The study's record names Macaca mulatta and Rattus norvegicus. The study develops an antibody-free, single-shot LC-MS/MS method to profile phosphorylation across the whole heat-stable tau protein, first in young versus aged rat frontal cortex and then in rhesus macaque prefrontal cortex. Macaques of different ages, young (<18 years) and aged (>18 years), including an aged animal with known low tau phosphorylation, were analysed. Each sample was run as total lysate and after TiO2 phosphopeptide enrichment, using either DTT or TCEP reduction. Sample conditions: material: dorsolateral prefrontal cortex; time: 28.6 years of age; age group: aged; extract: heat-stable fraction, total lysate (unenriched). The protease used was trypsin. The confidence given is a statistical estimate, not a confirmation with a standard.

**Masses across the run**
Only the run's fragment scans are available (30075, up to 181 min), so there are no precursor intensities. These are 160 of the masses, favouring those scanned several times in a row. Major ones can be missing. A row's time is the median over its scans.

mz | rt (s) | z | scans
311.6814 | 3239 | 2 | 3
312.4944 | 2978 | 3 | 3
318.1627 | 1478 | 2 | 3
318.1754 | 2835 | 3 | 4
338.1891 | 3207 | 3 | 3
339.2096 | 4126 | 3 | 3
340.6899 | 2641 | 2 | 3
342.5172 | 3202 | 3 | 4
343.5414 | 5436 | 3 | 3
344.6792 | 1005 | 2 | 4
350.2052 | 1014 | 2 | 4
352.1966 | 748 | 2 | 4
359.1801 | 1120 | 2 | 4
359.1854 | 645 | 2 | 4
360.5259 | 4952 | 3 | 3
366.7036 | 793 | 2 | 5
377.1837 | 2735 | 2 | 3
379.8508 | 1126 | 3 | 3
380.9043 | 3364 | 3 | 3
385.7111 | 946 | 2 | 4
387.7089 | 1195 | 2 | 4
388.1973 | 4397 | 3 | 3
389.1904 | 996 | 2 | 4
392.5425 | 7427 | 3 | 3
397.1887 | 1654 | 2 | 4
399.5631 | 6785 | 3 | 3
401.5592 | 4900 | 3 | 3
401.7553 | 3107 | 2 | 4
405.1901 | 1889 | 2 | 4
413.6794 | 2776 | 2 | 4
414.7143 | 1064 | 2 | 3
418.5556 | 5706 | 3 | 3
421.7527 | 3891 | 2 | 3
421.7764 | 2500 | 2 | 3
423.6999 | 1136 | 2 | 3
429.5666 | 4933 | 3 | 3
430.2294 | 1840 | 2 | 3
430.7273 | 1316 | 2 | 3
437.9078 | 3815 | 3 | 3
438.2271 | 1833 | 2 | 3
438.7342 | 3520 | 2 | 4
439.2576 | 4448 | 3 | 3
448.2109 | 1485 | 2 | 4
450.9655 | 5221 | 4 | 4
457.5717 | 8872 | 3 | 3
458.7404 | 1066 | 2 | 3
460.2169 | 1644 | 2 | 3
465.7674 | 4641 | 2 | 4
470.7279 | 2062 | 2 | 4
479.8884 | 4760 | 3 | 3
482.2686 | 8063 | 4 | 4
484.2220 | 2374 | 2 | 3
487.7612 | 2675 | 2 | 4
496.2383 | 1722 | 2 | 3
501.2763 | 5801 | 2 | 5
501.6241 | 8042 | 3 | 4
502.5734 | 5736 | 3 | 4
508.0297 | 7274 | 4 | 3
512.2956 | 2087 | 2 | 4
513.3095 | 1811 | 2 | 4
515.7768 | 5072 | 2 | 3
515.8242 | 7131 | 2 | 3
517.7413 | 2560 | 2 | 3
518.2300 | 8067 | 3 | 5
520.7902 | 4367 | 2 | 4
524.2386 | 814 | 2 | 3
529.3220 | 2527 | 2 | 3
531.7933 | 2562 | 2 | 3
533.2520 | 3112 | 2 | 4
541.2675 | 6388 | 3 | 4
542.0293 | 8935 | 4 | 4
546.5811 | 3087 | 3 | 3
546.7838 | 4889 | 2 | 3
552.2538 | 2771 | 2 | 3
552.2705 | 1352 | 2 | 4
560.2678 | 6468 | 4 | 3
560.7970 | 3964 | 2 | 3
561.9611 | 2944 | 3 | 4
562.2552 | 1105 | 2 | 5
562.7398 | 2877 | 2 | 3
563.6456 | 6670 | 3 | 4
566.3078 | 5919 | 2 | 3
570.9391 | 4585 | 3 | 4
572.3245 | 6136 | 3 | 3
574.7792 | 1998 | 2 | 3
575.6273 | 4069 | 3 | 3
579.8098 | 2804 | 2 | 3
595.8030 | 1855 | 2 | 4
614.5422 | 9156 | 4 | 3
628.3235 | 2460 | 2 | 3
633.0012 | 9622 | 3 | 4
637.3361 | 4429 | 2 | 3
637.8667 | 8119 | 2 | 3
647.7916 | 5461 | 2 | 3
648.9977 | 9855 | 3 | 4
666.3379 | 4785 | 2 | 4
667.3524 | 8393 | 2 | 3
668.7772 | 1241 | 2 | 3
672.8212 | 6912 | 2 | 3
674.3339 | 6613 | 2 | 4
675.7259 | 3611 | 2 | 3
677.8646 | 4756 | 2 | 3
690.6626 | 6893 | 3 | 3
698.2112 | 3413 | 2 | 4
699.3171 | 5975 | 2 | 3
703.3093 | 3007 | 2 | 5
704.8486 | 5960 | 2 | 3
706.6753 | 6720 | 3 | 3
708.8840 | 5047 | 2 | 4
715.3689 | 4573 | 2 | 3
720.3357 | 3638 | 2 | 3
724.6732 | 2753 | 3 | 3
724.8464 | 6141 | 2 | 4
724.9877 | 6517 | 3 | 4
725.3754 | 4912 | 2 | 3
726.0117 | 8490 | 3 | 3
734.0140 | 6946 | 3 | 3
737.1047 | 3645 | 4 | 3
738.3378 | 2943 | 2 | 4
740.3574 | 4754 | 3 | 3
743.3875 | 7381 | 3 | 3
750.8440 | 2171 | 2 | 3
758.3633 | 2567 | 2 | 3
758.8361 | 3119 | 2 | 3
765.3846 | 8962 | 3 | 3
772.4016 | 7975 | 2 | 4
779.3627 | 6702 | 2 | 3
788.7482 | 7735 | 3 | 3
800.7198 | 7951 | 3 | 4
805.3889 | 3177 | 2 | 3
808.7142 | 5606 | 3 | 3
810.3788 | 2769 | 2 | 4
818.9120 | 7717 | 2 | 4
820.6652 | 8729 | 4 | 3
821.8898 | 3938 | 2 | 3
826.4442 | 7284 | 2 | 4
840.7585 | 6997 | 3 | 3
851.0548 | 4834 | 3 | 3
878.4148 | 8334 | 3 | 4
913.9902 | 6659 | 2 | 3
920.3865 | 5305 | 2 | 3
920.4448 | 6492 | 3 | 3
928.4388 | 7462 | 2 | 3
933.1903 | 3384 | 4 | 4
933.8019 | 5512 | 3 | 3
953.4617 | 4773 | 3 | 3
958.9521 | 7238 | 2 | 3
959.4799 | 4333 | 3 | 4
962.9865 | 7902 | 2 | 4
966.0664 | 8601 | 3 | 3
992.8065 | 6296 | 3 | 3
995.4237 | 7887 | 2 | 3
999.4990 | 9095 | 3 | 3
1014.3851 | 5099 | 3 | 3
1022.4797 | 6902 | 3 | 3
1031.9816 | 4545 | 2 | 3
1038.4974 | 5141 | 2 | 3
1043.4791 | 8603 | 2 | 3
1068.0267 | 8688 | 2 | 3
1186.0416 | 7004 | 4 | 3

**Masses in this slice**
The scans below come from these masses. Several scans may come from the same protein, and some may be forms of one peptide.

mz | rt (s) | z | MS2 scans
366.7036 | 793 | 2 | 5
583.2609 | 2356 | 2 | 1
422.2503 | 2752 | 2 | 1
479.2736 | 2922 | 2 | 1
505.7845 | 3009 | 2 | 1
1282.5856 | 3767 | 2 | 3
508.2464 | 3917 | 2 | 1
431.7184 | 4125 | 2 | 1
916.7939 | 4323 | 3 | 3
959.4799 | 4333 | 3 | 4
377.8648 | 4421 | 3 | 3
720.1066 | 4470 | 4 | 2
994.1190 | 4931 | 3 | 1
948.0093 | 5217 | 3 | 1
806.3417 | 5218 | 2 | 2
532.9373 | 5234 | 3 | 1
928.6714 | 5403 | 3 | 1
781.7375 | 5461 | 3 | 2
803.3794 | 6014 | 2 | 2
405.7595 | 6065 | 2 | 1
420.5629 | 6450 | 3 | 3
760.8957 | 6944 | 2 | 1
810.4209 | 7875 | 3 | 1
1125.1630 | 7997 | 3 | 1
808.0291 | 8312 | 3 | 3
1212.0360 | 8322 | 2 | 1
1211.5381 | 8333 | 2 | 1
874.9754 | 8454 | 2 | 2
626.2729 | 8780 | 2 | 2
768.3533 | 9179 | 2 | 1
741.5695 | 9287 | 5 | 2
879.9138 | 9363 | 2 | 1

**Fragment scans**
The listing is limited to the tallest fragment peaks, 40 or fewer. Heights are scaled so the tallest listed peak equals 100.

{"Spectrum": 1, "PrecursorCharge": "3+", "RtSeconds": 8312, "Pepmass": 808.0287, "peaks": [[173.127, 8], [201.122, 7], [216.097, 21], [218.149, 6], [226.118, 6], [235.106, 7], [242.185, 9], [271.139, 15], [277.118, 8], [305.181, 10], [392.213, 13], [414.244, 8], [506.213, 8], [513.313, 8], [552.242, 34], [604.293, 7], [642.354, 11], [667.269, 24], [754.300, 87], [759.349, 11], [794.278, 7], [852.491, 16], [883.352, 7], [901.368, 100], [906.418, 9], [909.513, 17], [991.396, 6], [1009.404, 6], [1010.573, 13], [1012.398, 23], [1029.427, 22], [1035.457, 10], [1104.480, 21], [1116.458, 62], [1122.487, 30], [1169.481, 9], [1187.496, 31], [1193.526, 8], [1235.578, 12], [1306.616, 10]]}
Peak identities: 218.149: y2 +AK | 305.181: y3 +S | 392.213: y4 +S | 552.242: y5 +C(cam) | 667.269: y6 +D | 754.300: y7 +S | 901.368: y8 +F | 1029.427: y9 +Q | 1116.458: y10 +S | 1187.496: y11 +A | 242.185: b2 +IK | 759.349: b7 | 906.418: b8 +F | 1035.457: b9 +E | 1122.487: b10 +S | 1235.578: b11 +L | 1306.616: b12 +A | 201.122: y2-NH3 | 883.352: y8-H2O | 1012.398: y9-NH3 | 506.213: y9-H2O++ | 1169.481: y11-H2O | 1104.480: b10-H2O | 216.097: int SQ | 235.106: int FS | 277.118: int FE
Assignment: IKSGEEDFESLASQFSDC(cam)SSAK (almost certain, 99%)

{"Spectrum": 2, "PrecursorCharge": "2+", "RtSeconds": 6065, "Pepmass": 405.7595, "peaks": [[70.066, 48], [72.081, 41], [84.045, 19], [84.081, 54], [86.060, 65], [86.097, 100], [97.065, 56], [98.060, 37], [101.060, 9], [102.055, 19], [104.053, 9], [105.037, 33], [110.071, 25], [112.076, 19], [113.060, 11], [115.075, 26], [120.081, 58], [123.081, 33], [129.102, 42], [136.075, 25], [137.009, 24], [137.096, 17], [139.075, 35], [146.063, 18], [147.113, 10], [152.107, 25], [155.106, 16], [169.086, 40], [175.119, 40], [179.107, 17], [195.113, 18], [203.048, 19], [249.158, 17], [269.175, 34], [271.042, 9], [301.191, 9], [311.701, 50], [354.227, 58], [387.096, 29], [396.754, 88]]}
Peak identities: none
Assignment: none found

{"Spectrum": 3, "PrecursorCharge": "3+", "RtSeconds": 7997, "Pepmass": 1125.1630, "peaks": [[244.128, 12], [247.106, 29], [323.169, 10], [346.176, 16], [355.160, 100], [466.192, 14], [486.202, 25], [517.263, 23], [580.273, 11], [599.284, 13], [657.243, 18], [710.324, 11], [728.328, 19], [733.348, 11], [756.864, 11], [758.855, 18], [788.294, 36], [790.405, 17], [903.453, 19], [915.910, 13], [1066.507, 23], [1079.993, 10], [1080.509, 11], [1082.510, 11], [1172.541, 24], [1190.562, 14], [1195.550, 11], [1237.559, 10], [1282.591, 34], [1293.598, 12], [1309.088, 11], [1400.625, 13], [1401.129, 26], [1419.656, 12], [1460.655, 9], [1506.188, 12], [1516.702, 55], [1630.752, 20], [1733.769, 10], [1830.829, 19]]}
Peak identities: 517.263: y4 | 733.348: y6 +TD | 903.453: y8 +GL | 1066.507: y9 +Y | 1195.550: y10 +E | 1282.591: y11 +S | 1419.656: y12 +H | 710.324: y12++ | 1516.702: y13 +P | 758.855: y13++ | 1630.752: y14 +N | 1830.829: y16 +AE | 915.910: y16++ | 1079.993: y19++ +TQV | 1172.541: y21++ +GQ | 1293.598: y23++ +LE | 657.243: b5 | 788.294: b6 +M | 355.160: int PEQ | 486.202: int PEQM | 599.284: int PEQML | 728.328: int PEQMLE
Assignment: (ac)-MEPEQMLEGQTQVAENPHSEYGLTDNVER (highly likely, 90%)
Further peaks fit a co-eluting peptide: YTVPLPSPVQDSENLSGESGSFYEGTDDKVR/3 at m/z 1125.20, with 790.405: y7 | 1082.510: y9 | 1460.655: y13 | 1733.769: y16

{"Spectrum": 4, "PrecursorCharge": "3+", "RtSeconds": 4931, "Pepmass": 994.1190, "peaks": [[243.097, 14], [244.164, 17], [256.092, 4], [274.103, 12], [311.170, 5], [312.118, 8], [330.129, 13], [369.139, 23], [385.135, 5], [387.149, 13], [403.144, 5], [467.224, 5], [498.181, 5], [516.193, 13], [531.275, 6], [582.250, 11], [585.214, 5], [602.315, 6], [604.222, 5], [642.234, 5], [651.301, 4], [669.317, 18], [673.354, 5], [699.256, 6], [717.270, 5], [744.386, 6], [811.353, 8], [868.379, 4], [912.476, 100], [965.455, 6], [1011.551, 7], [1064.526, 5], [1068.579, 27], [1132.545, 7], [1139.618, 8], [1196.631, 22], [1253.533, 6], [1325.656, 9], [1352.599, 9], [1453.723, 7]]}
Peak identities: 244.164: y2 +PK | 531.275: y5 +SAE | 602.315: y6 +A | 673.354: y7 +A | 744.386: y8 +A | 912.476: y10 +PA | 1011.551: y11 +V | 1068.579: y12 +G | 1139.618: y13 +A | 1196.631: y14 +G | 1325.656: y15 +E | 1453.723: y17 +GA | 1132.545: y26++ | 243.097: b2 +(ac)-AE | 330.129: b3 +S | 387.149: b4 +G | 516.193: b5 +E | 717.270: b8 +SGG | 312.118: b3-H2O | 369.139: b4-H2O | 498.181: b5-H2O | 585.214: b6-H2O | 642.234: b7-H2O | 699.256: b8-H2O | 256.092: int ESG-H2O | 274.103: int ESG | 311.170: int PAAA | 403.144: int ESGE | 467.224: int PPGSQ | 582.250: int PPGSQD
Assignment: (ac)-AESGESGGPPGSQDSAAGAEGAGVPAAAASAEPK (almost certain, 99%)

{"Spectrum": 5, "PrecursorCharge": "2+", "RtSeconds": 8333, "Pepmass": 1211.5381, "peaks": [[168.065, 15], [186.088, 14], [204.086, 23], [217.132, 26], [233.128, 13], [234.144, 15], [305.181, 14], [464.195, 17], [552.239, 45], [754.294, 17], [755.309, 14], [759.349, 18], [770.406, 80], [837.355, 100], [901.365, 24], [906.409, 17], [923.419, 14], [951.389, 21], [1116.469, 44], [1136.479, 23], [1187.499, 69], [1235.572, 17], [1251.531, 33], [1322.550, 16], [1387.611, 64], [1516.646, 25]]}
The same neutral mass as scan 1, at another charge and at about the same time. The peaks in common include scan 1's b8, b11, y3, y5, y7, y8, y10 and y11.
Peak identities: 305.181: y3 +SAK | 552.239: y5 +C(cam)S | 754.294: y7 +SD | 901.365: y8 +F | 1116.469: y10 +SQ | 1187.499: y11 +A | 1387.611: y13 +SL | 1516.646: y14 +E | 759.349: b7 | 906.409: b8 +F | 1235.572: b11 +ESL
Assignment: IKSGEEDFESLASQFSDC(cam)SSAK (highly likely, 90%)

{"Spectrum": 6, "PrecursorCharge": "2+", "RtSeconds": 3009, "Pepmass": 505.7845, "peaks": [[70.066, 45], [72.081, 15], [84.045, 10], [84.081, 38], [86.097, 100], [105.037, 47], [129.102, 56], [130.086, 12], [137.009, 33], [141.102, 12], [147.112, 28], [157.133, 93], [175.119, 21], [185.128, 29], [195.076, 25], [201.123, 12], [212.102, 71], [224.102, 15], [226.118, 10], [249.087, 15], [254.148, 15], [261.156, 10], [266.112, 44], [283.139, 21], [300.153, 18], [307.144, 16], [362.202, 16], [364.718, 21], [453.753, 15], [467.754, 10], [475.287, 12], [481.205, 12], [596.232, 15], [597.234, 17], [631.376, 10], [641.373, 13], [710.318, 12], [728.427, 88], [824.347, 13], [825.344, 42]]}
Peak identities: 147.112: y1 +K | 261.156: y2 +N | 362.202: y3 +T | 475.287: y4 +L | 631.376: y6 +GV | 728.427: y7 +P | 364.718: y7++ | 212.102: b2 +NP | 283.139: b3 +A | 129.102: y1-H2O | 130.086: y1-NH3 | 195.076: b2-NH3 | 266.112: b3-NH3 | 226.118: int APG | 254.148: int PGV | 70.066: immonium P | 72.081: immonium V | 84.081: immonium K-NH3 | 86.097: immonium L/I
Assignment: NPAPGVLTNK (almost certain, 99%)
Further peaks fit a co-eluting peptide: ALDLDSSC(cam)K/2 at m/z 504.74, with 185.128: b2 | 300.153: b3 | 307.144: y2 | 481.205: y4 | 596.232: y5 | 824.347: y7

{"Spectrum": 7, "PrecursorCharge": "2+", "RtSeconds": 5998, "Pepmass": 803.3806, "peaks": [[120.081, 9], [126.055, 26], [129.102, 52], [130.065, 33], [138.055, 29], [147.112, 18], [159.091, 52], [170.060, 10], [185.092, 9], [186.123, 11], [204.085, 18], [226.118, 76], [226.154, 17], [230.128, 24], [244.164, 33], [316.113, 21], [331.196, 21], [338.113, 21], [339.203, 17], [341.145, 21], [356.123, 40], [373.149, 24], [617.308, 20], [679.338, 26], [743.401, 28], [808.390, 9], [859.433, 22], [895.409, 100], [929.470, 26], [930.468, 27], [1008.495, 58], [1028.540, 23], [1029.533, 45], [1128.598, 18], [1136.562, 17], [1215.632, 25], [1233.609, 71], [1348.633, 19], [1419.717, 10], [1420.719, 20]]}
Peak identities: 147.112: y1 +K | 244.164: y2 +P | 331.196: y3 +S | 679.338: y6 +SNF | 895.409: y8 +SE | 1008.495: y9 +I | 1136.562: y10 +Q | 1233.609: y11 +P | 617.308: y11++ | 1348.633: y12 +D | 373.149: b3 +WAD | 129.102: y1-H2O | 226.154: y2-H2O | 230.128: a2 | 185.092: int SP | 226.118: int PQ | 339.203: int PQI | 341.145: int DPQ | 120.081: immonium F | 159.091: immonium W
Assignment: WADPQISESNFSPK (almost certain, 99%)

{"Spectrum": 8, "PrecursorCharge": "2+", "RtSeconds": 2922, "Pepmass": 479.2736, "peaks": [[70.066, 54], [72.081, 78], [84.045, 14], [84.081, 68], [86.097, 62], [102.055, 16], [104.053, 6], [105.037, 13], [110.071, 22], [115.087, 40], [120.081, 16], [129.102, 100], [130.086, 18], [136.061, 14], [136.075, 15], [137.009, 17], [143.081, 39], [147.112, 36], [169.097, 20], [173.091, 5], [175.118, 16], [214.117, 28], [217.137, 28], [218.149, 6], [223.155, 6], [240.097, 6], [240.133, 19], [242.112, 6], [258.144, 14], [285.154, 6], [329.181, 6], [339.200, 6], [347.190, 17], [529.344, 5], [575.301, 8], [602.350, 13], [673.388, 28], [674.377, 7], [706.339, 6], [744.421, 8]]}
Peak identities: 147.112: y1 +K | 218.149: y2 +A | 347.190: y3 +E | 602.350: y6 +AAL | 673.388: y7 +A | 744.421: y8 +A | 143.081: b2 +AA | 214.117: b3 +A | 285.154: b4 +A | 129.102: y1-H2O | 130.086: y1-NH3 | 329.181: y3-H2O | 115.087: a2 | 84.045: immonium E-H2O | 84.081: immonium K-NH3 | 86.097: immonium L/I | 102.055: immonium E
Assignment: AAAAAAALEAK (almost certain, 99%)

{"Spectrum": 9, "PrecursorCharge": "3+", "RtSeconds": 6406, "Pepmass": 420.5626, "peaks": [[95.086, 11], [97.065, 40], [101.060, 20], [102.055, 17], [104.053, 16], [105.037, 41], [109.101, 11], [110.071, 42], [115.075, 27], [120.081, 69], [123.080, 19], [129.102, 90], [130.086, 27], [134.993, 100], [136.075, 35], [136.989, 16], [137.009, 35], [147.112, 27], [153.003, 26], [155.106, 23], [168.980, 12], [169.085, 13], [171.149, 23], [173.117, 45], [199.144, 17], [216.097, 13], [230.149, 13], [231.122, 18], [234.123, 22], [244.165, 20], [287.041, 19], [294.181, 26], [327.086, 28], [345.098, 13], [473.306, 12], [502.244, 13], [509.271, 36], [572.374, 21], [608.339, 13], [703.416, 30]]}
Peak identities: 147.112: y1 +K | 294.181: y2 +F | 509.271: y4 +SQ | 608.339: y5 +V | 502.244: y8++ +HEE | 129.102: b2++ +KK | 130.086: y1-NH3 | 102.055: immonium E | 110.071: immonium H | 120.081: immonium F
Assignment: KKHEEVSQFK (almost certain, 99%)

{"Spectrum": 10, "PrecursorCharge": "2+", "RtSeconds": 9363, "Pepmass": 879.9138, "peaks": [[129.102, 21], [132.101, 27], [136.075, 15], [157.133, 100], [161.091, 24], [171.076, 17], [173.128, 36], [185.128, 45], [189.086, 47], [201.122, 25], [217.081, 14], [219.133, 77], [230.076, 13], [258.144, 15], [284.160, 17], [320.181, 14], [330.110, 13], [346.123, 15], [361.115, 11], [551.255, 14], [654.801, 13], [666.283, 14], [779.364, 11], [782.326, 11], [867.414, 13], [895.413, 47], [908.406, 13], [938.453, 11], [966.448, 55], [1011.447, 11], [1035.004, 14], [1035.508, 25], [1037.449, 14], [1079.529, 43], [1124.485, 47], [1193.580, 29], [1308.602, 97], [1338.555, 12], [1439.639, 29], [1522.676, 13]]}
Peak identities: 132.101: y1 +I | 219.133: y2 +S | 320.181: y3 +T | 185.128: b2 +AI | 895.413: b8 | 966.448: b9 +A | 1079.529: b10 +L | 1193.580: b11 +N | 1308.602: b12 +D | 654.801: b12++ | 1439.639: b13 +M | 201.122: y2-H2O | 1522.676: b14-H2O | 157.133: a2 | 867.414: a8 | 938.453: a9 | 161.091: int TS-CO | 171.076: int TS-H2O | 189.086: int TS | 217.081: int SE | 230.076: int ND | 346.123: int SEE | 361.115: int NDM
Assignment: AISEELDHALNDMTSI (almost certain, 99%)

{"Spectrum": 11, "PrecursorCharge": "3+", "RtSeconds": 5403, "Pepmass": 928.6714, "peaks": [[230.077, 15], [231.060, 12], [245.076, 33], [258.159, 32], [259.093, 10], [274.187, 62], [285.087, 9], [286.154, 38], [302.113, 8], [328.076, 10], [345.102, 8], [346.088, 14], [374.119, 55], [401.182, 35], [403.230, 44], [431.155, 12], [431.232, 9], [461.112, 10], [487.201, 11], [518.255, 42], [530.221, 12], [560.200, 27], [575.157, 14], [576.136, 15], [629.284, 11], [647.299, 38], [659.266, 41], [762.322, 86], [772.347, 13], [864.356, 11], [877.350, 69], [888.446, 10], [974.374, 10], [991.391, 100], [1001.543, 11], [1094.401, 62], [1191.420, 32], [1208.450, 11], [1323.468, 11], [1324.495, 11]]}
Peak identities: 274.187: y2 +VR | 403.230: y3 +E | 518.255: y4 +D | 647.299: y5 +E | 762.322: y6 +D | 877.350: y7 +D | 991.391: y8 +N | 1094.401: y9 +C | 1208.450: y10 +N | 1323.468: y11 +D | 286.154: b2 +VW | 401.182: b3 +D | 530.221: b4 +E | 659.266: b5 +E | 772.347: b6 +I | 629.284: y5-H2O | 974.374: y8-NH3 | 1191.420: y10-NH3 | 258.159: a2 | 230.077: int ND | 231.060: int DD | 245.076: int DE | 259.093: int EE | 302.113: int WD | 345.102: int NDD | 346.088: int DDD | 374.119: int DEE | 431.155: int WDE | 461.112: int DDDD | 487.201: int DEEI | 560.200: int WDEE
Assignment: VWDEEINDDDDDDNCNDDEDEVR (almost certain, 99%)

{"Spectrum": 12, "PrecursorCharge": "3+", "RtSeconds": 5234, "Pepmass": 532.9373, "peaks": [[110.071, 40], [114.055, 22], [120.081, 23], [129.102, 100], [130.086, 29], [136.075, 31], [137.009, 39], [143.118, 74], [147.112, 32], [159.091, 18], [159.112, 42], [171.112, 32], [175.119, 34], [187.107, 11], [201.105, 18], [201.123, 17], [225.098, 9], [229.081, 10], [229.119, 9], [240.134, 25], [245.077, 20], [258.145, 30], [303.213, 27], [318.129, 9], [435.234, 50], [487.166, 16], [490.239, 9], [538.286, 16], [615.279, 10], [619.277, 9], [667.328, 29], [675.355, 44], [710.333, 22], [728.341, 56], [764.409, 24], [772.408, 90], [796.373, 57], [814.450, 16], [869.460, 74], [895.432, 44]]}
Peak identities: 175.119: y1 +R | 303.213: y2 +K | 675.355: y5 +GWE | 772.408: y6 +P | 869.460: y7 +P | 435.234: y7++ | 114.055: b1 +(ac)-A | 229.081: b2 +D | 487.166: b4 +EE | 728.341: b6 +KL | 490.239: b9++ +PPG | 710.333: b6-H2O | 159.091: immonium W
Assignment: (ac)-ADEEKLPPGWEKR (almost certain, 99%)

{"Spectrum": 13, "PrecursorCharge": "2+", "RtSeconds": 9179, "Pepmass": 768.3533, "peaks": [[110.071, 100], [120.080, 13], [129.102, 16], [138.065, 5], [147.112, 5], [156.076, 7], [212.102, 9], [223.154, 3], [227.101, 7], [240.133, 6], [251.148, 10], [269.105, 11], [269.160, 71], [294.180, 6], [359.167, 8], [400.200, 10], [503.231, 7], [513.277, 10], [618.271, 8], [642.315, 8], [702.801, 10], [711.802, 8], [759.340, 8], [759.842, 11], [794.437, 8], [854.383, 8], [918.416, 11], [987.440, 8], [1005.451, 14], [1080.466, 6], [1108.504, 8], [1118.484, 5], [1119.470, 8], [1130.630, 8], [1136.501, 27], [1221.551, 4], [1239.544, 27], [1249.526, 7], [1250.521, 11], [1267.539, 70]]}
Peak identities: 269.160: y2 +HL | 400.200: y3 +M | 618.271: y5 +SM | 513.277: b4 | 642.315: b5 +E | 1005.451: b8 +FES | 503.231: b8++ | 1136.501: b9 +M | 1267.539: b10 +M | 702.801: b11++ +H | 251.148: y2-H2O | 987.440: b8-H2O | 1118.484: b9-H2O | 1119.470: b9-NH3 | 1249.526: b10-H2O | 1250.521: b10-NH3 | 1108.504: a9 | 1239.544: a10 | 759.340: precursor-H2O++ | 759.842: precursor-NH3++ | 269.105: int MH | 110.071: immonium H | 120.080: immonium F
Assignment: QRIDEFESMMHL (almost certain, 99%)

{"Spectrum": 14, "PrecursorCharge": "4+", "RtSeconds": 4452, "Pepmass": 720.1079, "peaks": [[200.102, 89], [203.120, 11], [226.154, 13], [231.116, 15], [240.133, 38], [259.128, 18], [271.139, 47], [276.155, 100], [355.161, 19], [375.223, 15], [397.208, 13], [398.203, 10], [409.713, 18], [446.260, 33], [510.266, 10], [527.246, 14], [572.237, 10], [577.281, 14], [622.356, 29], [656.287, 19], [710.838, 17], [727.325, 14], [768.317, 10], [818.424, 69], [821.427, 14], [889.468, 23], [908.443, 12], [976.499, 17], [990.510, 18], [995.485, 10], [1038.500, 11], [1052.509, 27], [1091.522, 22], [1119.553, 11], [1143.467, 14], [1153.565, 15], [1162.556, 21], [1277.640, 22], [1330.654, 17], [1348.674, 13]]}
Peak identities: 276.155: y2 +KE | 375.223: y3 +V | 446.260: y4 +A | 889.468: y8 | 976.499: y9 +S | 1091.522: y10 +N(deam) | 1162.556: y11 +A | 1330.654: y13 +PA | 200.102: b2 +AQ | 271.139: b3 +A | 510.266: b6 +PAA | 259.128: y2-NH3 | 226.154: int PK | 240.133: int APA | 355.161: int PAAN(deam) | 397.208: int PVEA | 398.203: int PAASA | 527.246: int PAASAE | 622.356: int PKPVEA
Assignment: AQAPAASAEEPKPVEAPAAN(deam)SDQTVAVKE (highly likely, 85%)

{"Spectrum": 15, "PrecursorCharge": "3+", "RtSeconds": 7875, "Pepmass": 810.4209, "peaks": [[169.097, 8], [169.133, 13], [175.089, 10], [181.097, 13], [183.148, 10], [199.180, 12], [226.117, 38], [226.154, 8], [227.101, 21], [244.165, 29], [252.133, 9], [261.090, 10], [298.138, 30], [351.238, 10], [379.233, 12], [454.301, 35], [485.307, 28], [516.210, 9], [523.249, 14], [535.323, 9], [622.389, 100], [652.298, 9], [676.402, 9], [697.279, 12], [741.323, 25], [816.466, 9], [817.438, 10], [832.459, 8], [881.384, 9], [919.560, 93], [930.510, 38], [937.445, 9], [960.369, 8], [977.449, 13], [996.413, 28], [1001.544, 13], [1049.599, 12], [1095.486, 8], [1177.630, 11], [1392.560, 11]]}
Peak identities: 244.165: y2 +PK | 454.301: y4 +PL | 622.389: y6 +PA | 919.560: y9 +PTV | 1177.630: y11 +EE | 516.210: b5 | 741.323: b7 +PQ | 937.445: b9 +PV | 226.154: y2-H2O | 169.097: int AP | 226.117: int PQ | 227.101: int PE | 261.090: int ME | 298.138: int PEA | 379.233: int PAPL | 523.249: int PEAPQ | 535.323: int PQPVI
Assignment: MSPEAPQPVIAMEEPTVPAPLPK (highly likely, 90%)

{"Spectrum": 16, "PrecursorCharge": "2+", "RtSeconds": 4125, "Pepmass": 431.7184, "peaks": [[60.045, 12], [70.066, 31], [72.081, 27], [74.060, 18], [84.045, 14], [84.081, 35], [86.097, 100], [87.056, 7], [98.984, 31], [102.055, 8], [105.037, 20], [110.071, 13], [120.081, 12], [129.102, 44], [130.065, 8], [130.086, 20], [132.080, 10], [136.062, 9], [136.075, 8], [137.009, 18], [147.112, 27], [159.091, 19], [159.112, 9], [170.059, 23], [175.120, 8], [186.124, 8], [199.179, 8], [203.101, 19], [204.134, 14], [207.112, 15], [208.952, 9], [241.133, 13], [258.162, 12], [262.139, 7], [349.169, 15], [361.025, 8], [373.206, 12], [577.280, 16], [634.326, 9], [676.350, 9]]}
Peak identities: 147.112: y1 +K | 262.139: y2 +D | 349.169: y3 +S | 577.280: y5 +DI | 676.350: y6 +V | 129.102: y1-H2O | 130.086: y1-NH3 | 258.162: a2 | 60.045: immonium S | 72.081: immonium V | 84.081: immonium K-NH3 | 86.097: immonium L/I | 159.091: immonium W
Assignment: WVDISDK (almost certain, 99%)

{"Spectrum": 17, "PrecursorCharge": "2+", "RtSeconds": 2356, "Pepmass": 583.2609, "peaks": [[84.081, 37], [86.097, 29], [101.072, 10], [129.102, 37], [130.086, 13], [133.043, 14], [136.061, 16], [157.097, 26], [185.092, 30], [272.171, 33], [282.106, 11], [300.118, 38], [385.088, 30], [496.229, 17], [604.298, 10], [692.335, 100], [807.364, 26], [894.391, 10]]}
Peak identities: 692.335: y6 | 807.364: y7 +D | 894.391: y8 +S | 496.229: y9++ +P | 282.106: int PSD-H2O | 300.118: int PSD
Assignment: SSPSDPMTTSR (highly likely, 90%)

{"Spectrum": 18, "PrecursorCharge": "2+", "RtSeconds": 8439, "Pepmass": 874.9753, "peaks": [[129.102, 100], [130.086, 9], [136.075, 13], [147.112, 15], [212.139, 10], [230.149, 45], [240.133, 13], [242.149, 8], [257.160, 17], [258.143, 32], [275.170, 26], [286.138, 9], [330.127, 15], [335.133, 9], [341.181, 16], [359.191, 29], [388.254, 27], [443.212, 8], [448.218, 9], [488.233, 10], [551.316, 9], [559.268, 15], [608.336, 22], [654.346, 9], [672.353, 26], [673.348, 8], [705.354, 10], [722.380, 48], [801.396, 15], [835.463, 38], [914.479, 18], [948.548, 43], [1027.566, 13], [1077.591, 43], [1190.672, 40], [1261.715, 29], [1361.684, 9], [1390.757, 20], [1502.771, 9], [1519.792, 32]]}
Peak identities: 147.112: y1 +K | 275.170: y2 +Q | 388.254: y3 +I | 551.316: y4 +Y | 608.336: y5 +G | 722.380: y6 +N | 835.463: y7 +I | 948.548: y8 +L | 1077.591: y9 +E | 1190.672: y10 +L | 1261.715: y11 +A | 1390.757: y12 +E | 1519.792: y13 +E | 230.149: b2 +TK | 359.191: b3 +E | 488.233: b4 +E | 559.268: b5 +A | 672.353: b6 +L | 801.396: b7 +E | 914.479: b8 +L | 1027.566: b9 +I | 1361.684: b12 +NGY | 129.102: y1-H2O | 130.086: y1-NH3 | 257.160: y2-H2O | 258.143: y2-NH3 | 705.354: y6-NH3 | 1502.771: y13-NH3 | 212.139: b2-H2O | 341.181: b3-H2O | 654.346: b6-H2O | 242.149: int IQ | 330.127: int EEA | 335.133: int NGY | 443.212: int EEAL | 448.218: int INGY | 136.075: immonium Y
Assignment: TKEEALELINGYIQK (almost certain, 99%)

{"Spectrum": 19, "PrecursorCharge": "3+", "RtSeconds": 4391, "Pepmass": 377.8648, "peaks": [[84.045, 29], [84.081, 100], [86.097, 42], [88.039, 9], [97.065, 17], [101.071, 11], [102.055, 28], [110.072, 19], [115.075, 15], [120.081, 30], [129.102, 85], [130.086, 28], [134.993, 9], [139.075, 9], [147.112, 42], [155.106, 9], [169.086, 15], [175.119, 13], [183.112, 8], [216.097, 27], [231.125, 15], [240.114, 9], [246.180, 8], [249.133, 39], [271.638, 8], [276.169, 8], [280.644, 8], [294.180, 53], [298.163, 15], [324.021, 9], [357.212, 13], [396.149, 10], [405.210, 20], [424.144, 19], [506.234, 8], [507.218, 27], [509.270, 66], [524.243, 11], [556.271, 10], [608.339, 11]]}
Against scan 9, the neutral mass is about 128.09 Da lighter. Shared peaks include that scan's y1, y2, y4 and y5.
Peak identities: 147.112: y1 +K | 294.180: y2 +F | 509.270: y4 +SQ | 608.339: y5 +V | 524.243: b4 | 129.102: y1-H2O | 130.086: y1-NH3 | 276.169: y2-H2O | 405.210: y3-NH3 | 249.133: b2-NH3 | 506.234: b4-H2O | 507.218: b4-NH3 | 396.149: int HEE | 84.045: immonium E-H2O | 84.081: immonium K-NH3 | 101.071: immonium Q | 102.055: immonium E | 110.072: immonium H | 120.081: immonium F
Assignment: KHEEVSQFK (almost certain, 99%)

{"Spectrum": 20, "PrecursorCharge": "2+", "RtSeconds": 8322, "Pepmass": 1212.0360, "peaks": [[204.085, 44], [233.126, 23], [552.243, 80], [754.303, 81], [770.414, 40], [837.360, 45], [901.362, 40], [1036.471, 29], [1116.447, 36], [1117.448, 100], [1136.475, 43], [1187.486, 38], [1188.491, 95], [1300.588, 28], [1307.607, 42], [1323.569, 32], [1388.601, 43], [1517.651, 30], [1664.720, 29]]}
Compared with scan 1, this peptide measures about 0.99 Da heavier. The peaks in common include scan 1's y5, y7 and y8. Shifted by that mass: scan 1's y10 to 1117.448, y11 to 1188.491.
Peak identities: 552.243: y5 | 754.303: y7 +SD | 901.362: y8 +F | 1117.448: y10 +SQ(deam) | 1188.491: y11 +A | 1388.601: y13 +SL | 1517.651: y14 +E | 1664.720: y15 +F
Assignment: IKSGEEDFESLASQ(deam)FSDC(cam)SSAK (more likely than not, 70%)

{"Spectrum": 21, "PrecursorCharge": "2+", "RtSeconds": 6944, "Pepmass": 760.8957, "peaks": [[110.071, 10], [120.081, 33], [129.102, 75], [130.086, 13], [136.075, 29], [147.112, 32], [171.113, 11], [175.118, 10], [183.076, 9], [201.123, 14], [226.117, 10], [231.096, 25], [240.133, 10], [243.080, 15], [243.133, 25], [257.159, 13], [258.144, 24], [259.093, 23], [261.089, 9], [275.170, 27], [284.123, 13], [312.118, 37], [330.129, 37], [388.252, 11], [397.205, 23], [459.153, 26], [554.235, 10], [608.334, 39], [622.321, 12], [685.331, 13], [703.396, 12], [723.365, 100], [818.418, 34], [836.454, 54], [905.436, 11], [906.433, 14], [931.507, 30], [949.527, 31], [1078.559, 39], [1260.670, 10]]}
Against scan 18, the neutral mass is about 228.16 Da lighter. Recurring here: that scan's y1, y2, y3 and y5.
Peak identities: 147.112: y1 +K | 275.170: y2 +Q | 388.252: y3 +I | 608.334: y5 +GY | 723.365: y6 +N(deam) | 836.454: y7 +I | 949.527: y8 +L | 1078.559: y9 +E | 259.093: b2 +EE | 330.129: b3 +A | 685.331: b6 +LEL | 129.102: y1-H2O | 130.086: y1-NH3 | 257.159: y2-H2O | 258.144: y2-NH3 | 312.118: b3-H2O | 231.096: a2 | 243.133: int LE | 136.075: immonium Y
Assignment: EEALELIN(deam)GYIQK (almost certain, 99%)

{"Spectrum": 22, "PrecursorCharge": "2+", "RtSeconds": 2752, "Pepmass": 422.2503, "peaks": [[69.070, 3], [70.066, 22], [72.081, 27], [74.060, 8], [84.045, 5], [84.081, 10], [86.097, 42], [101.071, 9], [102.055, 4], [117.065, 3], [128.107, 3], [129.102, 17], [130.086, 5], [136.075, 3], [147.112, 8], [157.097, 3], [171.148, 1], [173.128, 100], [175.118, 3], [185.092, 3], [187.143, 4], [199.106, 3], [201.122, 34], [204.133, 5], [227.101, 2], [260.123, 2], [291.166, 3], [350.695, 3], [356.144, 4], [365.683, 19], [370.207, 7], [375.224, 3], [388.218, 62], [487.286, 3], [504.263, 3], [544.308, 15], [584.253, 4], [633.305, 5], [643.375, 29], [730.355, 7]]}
Peak identities: 147.112: y1 +K | 204.133: y2 +G | 291.166: y3 +S | 388.218: y4 +P | 487.286: y5 +V | 544.308: y6 +G | 643.375: y7 +V | 201.122: b2 +TV | 129.102: y1-H2O | 130.086: y1-NH3 | 370.207: y4-H2O | 74.060: a1 | 173.128: a2 | 157.097: int VG | 185.092: int PS | 70.066: immonium P | 72.081: immonium V | 84.081: immonium K-NH3
Assignment: TVVGVPSGK (almost certain, 99%)

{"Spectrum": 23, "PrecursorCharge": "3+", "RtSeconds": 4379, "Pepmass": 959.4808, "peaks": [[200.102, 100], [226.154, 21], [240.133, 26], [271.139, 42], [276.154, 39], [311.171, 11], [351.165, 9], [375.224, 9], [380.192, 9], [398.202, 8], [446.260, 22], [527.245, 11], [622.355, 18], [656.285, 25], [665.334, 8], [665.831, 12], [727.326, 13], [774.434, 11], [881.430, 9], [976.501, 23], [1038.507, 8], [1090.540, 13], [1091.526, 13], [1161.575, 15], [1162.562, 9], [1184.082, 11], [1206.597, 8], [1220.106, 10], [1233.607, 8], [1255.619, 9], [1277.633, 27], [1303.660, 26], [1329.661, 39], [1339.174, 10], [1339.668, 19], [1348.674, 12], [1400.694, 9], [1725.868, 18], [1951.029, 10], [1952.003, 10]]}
Relative to scan 14, this peptide measures about 0.98 Da lighter. Shared peaks include that scan's b2, b3, y2, y3, y4 and y9. Shifted by that mass: scan 14's y10 to 1090.540, y11 to 1161.575, y13 to 1329.661.
Peak identities: 276.154: y2 +KE | 375.224: y3 +V | 446.260: y4 +A | 774.434: y7 +QTV | 976.501: y9 +SD | 1090.540: y10 +N | 1161.575: y11 +A | 1329.661: y13 +PA | 665.334: y13++ | 1400.694: y14 +A | 1725.868: y17 +PVE | 1951.029: y19 +PK | 1184.082: y23++ | 1303.660: y26++ +PAA | 1339.174: y27++ +A | 200.102: b2 +AQ | 271.139: b3 +A | 351.165: b4-NH3 | 665.831: b14-NH3++ | 226.154: int PK | 240.133: int APA | 311.171: int APAA | 398.202: int PAASA | 527.245: int PAASAE | 622.355: int PKPVEA | 1339.668: y27++ isotope
Assignment: AQAPAASAEEPKPVEAPAANSDQTVAVKE (almost certain, 99%)

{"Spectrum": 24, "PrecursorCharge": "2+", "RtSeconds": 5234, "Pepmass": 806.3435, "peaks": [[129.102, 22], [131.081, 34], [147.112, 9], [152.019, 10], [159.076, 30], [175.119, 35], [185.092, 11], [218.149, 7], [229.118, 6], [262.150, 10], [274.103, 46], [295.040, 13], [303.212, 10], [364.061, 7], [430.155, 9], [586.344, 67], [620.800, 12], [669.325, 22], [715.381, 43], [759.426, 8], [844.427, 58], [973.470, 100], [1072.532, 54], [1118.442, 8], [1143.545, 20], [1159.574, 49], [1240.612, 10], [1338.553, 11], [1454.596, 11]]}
Peak identities: none
Assignment: unidentified

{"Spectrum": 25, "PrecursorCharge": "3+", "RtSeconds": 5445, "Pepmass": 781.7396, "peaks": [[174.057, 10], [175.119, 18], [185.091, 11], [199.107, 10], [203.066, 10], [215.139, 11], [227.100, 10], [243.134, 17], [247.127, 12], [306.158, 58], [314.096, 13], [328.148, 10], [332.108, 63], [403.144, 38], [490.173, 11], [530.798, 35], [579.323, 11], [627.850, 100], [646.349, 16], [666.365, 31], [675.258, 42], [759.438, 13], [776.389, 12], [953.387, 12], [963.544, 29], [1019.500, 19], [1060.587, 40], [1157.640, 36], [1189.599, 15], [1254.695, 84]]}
Peak identities: 175.119: y1 +R | 666.365: y5 | 963.544: y8 +PSI | 1060.587: y9 +P | 530.798: y9++ | 1157.640: y10 +P | 579.323: y10++ | 1254.695: y11 +P | 627.850: y11++ | 332.108: b3 +(ac)-SSD | 403.144: b4 +A | 490.173: b5 +S | 675.258: b7 +QG | 314.096: b3-H2O | 185.091: int PS | 199.107: int TP | 203.066: int SD | 215.139: int IT
Assignment: (ac)-SSDASQGVITTPPPPSIPHKER (highly likely, 90%)

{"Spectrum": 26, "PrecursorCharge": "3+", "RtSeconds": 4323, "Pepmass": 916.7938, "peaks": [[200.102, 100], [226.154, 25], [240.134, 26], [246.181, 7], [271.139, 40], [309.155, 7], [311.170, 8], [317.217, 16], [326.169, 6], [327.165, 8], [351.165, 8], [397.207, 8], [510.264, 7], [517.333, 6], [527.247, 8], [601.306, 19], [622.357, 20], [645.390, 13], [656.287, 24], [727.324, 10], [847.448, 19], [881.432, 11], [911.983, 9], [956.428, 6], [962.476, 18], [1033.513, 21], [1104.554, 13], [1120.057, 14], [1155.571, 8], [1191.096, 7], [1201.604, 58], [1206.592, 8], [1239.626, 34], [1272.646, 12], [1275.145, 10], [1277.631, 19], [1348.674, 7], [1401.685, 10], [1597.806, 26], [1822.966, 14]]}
Relative to scan 14, this peptide measures about 129.04 Da lighter. The peaks in common include that scan's b2, b3 and b6. Shifted by that mass: that scan's y3 to 246.181 (y2 here), y4 to 317.217 (y3 here), y9 to 847.448 (y8 here), y10 to 962.476 (y9 here), y11 to 1033.513 (y10 here).
Peak identities: 246.181: y2 +VK | 317.217: y3 +A | 517.333: y5 +TV | 645.390: y6 +Q | 847.448: y8 +SD | 962.476: y9 +N(deam) | 1033.513: y10 +A | 1104.554: y11 +A | 1201.604: y12 +P | 601.306: y12++ | 1272.646: y13 +A | 1401.685: y14 +E | 1597.806: y16 +PV | 1822.966: y18 +PK | 911.983: y18++ | 1120.057: y22++ | 1155.571: y23++ +A | 1191.096: y24++ +A | 1239.626: y25++ +P | 1275.145: y26++ +A | 200.102: b2 +AQ | 271.139: b3 +A | 510.264: b6 +PAA | 351.165: b4-NH3 | 226.154: int PK | 240.134: int APA | 311.170: int APAA | 326.169: int PVE | 327.165: int PAAS | 397.207: int PVEA | 527.247: int PAASAE | 622.357: int PKPVEA
Assignment: AQAPAASAEEPKPVEAPAAN(deam)SDQTVAVK (almost certain, 99%)

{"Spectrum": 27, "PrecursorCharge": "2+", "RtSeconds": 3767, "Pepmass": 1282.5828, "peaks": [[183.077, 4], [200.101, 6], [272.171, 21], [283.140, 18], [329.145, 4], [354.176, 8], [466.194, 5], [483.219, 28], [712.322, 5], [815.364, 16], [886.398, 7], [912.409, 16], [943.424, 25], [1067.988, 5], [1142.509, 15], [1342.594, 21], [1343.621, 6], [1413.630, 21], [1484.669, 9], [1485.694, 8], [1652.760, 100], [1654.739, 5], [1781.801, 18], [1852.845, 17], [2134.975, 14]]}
Peak identities: 272.171: y2 +PR | 815.364: y7 | 886.398: y8 +A | 943.424: y9 +G | 1142.509: y11 +AQ | 1342.594: y13 +AE | 1413.630: y14 +A | 1484.669: y15 +A | 1652.760: y17 +PA | 1781.801: y18 +E | 1852.845: y19 +A | 2134.975: y22 +PGQ | 1067.988: y22++ | 200.101: b2 +AQ | 329.145: b3 +E | 712.322: b7 | 912.409: b9 +AE | 183.077: b2-NH3 | 283.140: int PGQ | 354.176: int PGQA | 483.219: int PGQAE
Assignment: AQETPGQAEPAAAAEAQGAGNENEPR (almost certain, 99%)

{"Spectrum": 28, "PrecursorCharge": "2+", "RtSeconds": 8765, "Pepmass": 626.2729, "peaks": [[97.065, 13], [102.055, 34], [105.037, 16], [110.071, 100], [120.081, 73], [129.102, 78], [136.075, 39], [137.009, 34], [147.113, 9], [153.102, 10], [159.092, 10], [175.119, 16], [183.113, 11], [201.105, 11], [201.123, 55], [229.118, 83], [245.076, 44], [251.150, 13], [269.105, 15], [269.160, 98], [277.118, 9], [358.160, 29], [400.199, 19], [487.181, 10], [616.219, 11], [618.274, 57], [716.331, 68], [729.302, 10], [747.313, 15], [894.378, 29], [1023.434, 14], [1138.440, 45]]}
Against scan 13, this peptide measures about 284.16 Da lighter. The peaks in common include that scan's y2, y3 and y5. Moved by the same mass: that scan's b4 to 229.118 (b2 here), b5 to 358.160 (b3 here).
Peak identities: 269.160: y2 +HL | 400.199: y3 +M | 618.274: y5 +SM | 747.313: y6 +E | 894.378: y7 +F | 1023.434: y8 +E | 1138.440: y9 +D | 229.118: b2 +ID | 358.160: b3 +E | 251.150: y2-H2O | 729.302: y6-H2O | 201.123: a2 | 245.076: int DE | 269.105: int MH | 277.118: int EF | 487.181: int SMMH | 102.055: immonium E | 110.071: immonium H | 120.081: immonium F
Assignment: IDEFESMMHL (almost certain, 99%)

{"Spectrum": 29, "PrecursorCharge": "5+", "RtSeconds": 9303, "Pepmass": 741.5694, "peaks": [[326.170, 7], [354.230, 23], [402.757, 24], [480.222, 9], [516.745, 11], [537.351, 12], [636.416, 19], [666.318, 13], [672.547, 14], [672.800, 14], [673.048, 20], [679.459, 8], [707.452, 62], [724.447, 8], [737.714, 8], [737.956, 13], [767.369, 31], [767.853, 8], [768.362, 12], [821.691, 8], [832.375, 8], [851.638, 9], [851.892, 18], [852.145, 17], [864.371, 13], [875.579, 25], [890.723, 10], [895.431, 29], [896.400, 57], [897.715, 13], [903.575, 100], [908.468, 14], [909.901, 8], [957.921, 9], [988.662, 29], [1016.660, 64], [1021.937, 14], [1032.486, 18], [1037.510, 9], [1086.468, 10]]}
Peak identities: 480.222: y4 | 666.318: y6 +SV | 767.369: y7 +T | 895.431: y8 +Q | 1032.486: y9 +H | 516.745: y9++ | 909.901: y16++ | 1021.937: y18++ +SH | 896.400: y24+++ | 537.351: b5 | 636.416: b6 +V | 707.452: b7 +A | 354.230: b7++ | 402.757: b8++ +P | 903.575: b9 +V | 1016.660: b10 +L | 679.459: a7 | 875.579: a9 | 988.662: a10 | 737.956: precursor-NH3^5
Assignment: RPGIIVAPVLPGAYQQSHSQGYGYMHQTSVSSMR at M+1 (about even, 45%); RPGIIVAPVLPGAYQQ(deam)SHSQGYGYMHQTSVSSMR (less likely, 30%); RPGIIVAPVLPGAYQ(deam)QSHSQGYGYMHQTSVSSMR (less likely, 10%)

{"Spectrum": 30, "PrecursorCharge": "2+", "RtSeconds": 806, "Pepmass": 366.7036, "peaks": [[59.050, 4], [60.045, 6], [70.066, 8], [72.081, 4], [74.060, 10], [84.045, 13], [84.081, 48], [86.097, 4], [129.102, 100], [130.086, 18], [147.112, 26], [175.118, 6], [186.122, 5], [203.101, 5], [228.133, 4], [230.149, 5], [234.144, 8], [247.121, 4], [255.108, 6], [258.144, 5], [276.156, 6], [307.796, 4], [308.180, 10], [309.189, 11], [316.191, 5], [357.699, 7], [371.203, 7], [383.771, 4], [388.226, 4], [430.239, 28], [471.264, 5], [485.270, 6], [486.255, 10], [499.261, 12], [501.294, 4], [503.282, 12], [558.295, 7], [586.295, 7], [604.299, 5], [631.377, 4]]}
Peak identities: none
Assignment: no reliable match

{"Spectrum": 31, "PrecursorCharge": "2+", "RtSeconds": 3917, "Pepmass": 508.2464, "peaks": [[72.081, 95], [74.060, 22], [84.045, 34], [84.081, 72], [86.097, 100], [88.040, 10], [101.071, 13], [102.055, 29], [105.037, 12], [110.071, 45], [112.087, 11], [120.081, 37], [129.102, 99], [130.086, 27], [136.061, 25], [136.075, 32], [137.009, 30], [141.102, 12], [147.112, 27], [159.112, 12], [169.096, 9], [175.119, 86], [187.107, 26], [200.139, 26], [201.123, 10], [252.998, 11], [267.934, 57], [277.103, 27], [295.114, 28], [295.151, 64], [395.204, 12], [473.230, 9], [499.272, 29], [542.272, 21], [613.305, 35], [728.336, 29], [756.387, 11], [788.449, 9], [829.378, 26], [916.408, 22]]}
Peak identities: 175.119: y1 +R | 395.204: y3 +YG | 542.272: y4 +F | 613.305: y5 +A | 728.336: y6 +D | 829.378: y7 +T | 916.408: y8 +S | 187.107: b2 +VS | 169.096: b2-H2O | 159.112: a2 | 72.081: immonium V | 74.060: immonium T | 88.040: immonium D | 112.087: immonium R-NH3 | 120.081: immonium F | 136.075: immonium Y
Assignment: VSTDAFYGR (almost certain, 99%)

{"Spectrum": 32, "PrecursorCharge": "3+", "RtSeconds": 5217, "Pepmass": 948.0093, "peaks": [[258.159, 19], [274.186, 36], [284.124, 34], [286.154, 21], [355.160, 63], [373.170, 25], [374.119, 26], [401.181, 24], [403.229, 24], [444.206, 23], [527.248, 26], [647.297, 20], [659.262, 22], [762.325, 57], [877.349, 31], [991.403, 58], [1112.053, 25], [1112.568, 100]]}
Peak identities: 274.186: y2 +VR | 403.229: y3 +E | 647.297: y5 +ED | 762.325: y6 +D | 877.349: y7 +D | 286.154: b2 +VW | 401.181: b3 +D | 659.262: b5 +EE | 258.159: a2 | 374.119: int DEE
Assignment: VWDEEINDDDDDDNC(cam)NDDEDEVR at M+1 (more likely than not, 70%); VWDEEIN(deam)DDDDDDNC(cam)NDDEDEVR (less likely, 10%); VWDEEINDDDDDDN(deam)C(cam)NDDEDEVR (less likely, 5%)
The extra dalton could be deamidation or an isotope peak.

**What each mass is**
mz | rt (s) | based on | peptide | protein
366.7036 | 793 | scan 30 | unassigned | -
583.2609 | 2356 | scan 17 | SSPSDPMTTSR | NOVA1
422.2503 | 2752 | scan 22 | TVVGVPSGK | ZC2HC1A
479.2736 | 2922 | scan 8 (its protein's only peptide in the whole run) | AAAAAAALEAK | RPL4 (rests on one peptide)
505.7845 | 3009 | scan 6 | NPAPGVLTNK | ZC2HC1A
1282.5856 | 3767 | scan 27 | AQETPGQAEPAAAAEAQGAGNENEPR | NHERF1
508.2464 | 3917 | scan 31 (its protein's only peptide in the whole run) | VSTDAFYGR | JCAD (rests on one peptide)
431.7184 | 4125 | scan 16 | WVDISDK | NUDT9
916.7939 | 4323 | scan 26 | AQAPAASAEEPKPVEAPAAN(deam)SDQTVAVK | BASP1
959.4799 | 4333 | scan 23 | AQAPAASAEEPKPVEAPAANSDQTVAVKE | BASP1
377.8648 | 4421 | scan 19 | KHEEVSQFK | ERMN
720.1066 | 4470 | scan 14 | AQAPAASAEEPKPVEAPAAN(deam)SDQTVAVKE | BASP1
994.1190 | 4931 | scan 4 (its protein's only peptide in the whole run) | (ac)-AESGESGGPPGSQDSAAGAEGAGVPAAAASAEPK | UBQLN1 (rests on one peptide)
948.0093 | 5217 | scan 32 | VWDEEINDDDDDDNC(cam)NDDEDEVR at M+1 (uncertain) | ERMN
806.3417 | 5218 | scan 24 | unassigned | -
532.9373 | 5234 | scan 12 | (ac)-ADEEKLPPGWEKR | PIN1
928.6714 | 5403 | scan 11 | VWDEEINDDDDDDNCNDDEDEVR | ERMN
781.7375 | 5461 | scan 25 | (ac)-SSDASQGVITTPPPPSIPHKER | ADD3
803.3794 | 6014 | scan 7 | WADPQISESNFSPK | NUDT9
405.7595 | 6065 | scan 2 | unassigned | -
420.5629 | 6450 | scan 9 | KKHEEVSQFK | ERMN
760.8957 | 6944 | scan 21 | EEALELIN(deam)GYIQK | PIN1
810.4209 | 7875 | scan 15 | MSPEAPQPVIAMEEPTVPAPLPK | HCLS1
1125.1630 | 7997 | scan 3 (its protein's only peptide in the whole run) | (ac)-MEPEQMLEGQTQVAENPHSEYGLTDNVER | Dpy-30 histone methyltransferase complex regulatory subunit (G7N9S7) (rests on one peptide)
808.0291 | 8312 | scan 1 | IKSGEEDFESLASQFSDC(cam)SSAK | PIN1
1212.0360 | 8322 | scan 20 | IKSGEEDFESLASQ(deam)FSDC(cam)SSAK (uncertain) | PIN1, if the peptide is right
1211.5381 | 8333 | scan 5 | IKSGEEDFESLASQFSDC(cam)SSAK | PIN1
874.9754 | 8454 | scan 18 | TKEEALELINGYIQK | PIN1
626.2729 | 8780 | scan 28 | IDEFESMMHL | ERMN
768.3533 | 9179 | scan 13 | QRIDEFESMMHL | ERMN
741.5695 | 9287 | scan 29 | RPGIIVAPVLPGAYQQSHSQGYGYMHQTSVSSMR at M+1 (modification uncertain) | NEBL
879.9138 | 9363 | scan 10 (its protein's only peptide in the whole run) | AISEELDHALNDMTSI | TPM3 (rests on one peptide)

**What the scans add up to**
- Scans 1, 5, 12, 18 and 21: 4 peptides of Peptidyl-prolyl cis-trans isomerase (PIN1, I2CYP4). These scans cover residues 2-14 and 81-117 of its 163 residues. Scan 20 may belong here too.
- Scans 6 and 22: 2 peptides of Zinc finger C2HC domain-containing protein 1A (ZC2HC1A, F7G6Q9). These scans cover residues 198-206 and 289-298 of its 363 residues.
- Scans 7 and 16: 2 peptides of ADP-ribose pyrophosphatase, mitochondrial (NUDT9, G7MTD1). These scans cover residues 110-123 and 311-317 of its 350 residues.
- Scans 9, 11, 13, 19, 28 and 32: 5 peptides of Ermin (ERMN, A0A1D5Q5I2). These scans cover residues 216-238, 244-253 and 309-320 of its 320 residues.
- Scans 14, 23 and 26: 2 peptides of Brain abundant membrane attached signal protein 1 (BASP1, H9ERL9). These scans cover residues 199-227 of its 227 residues.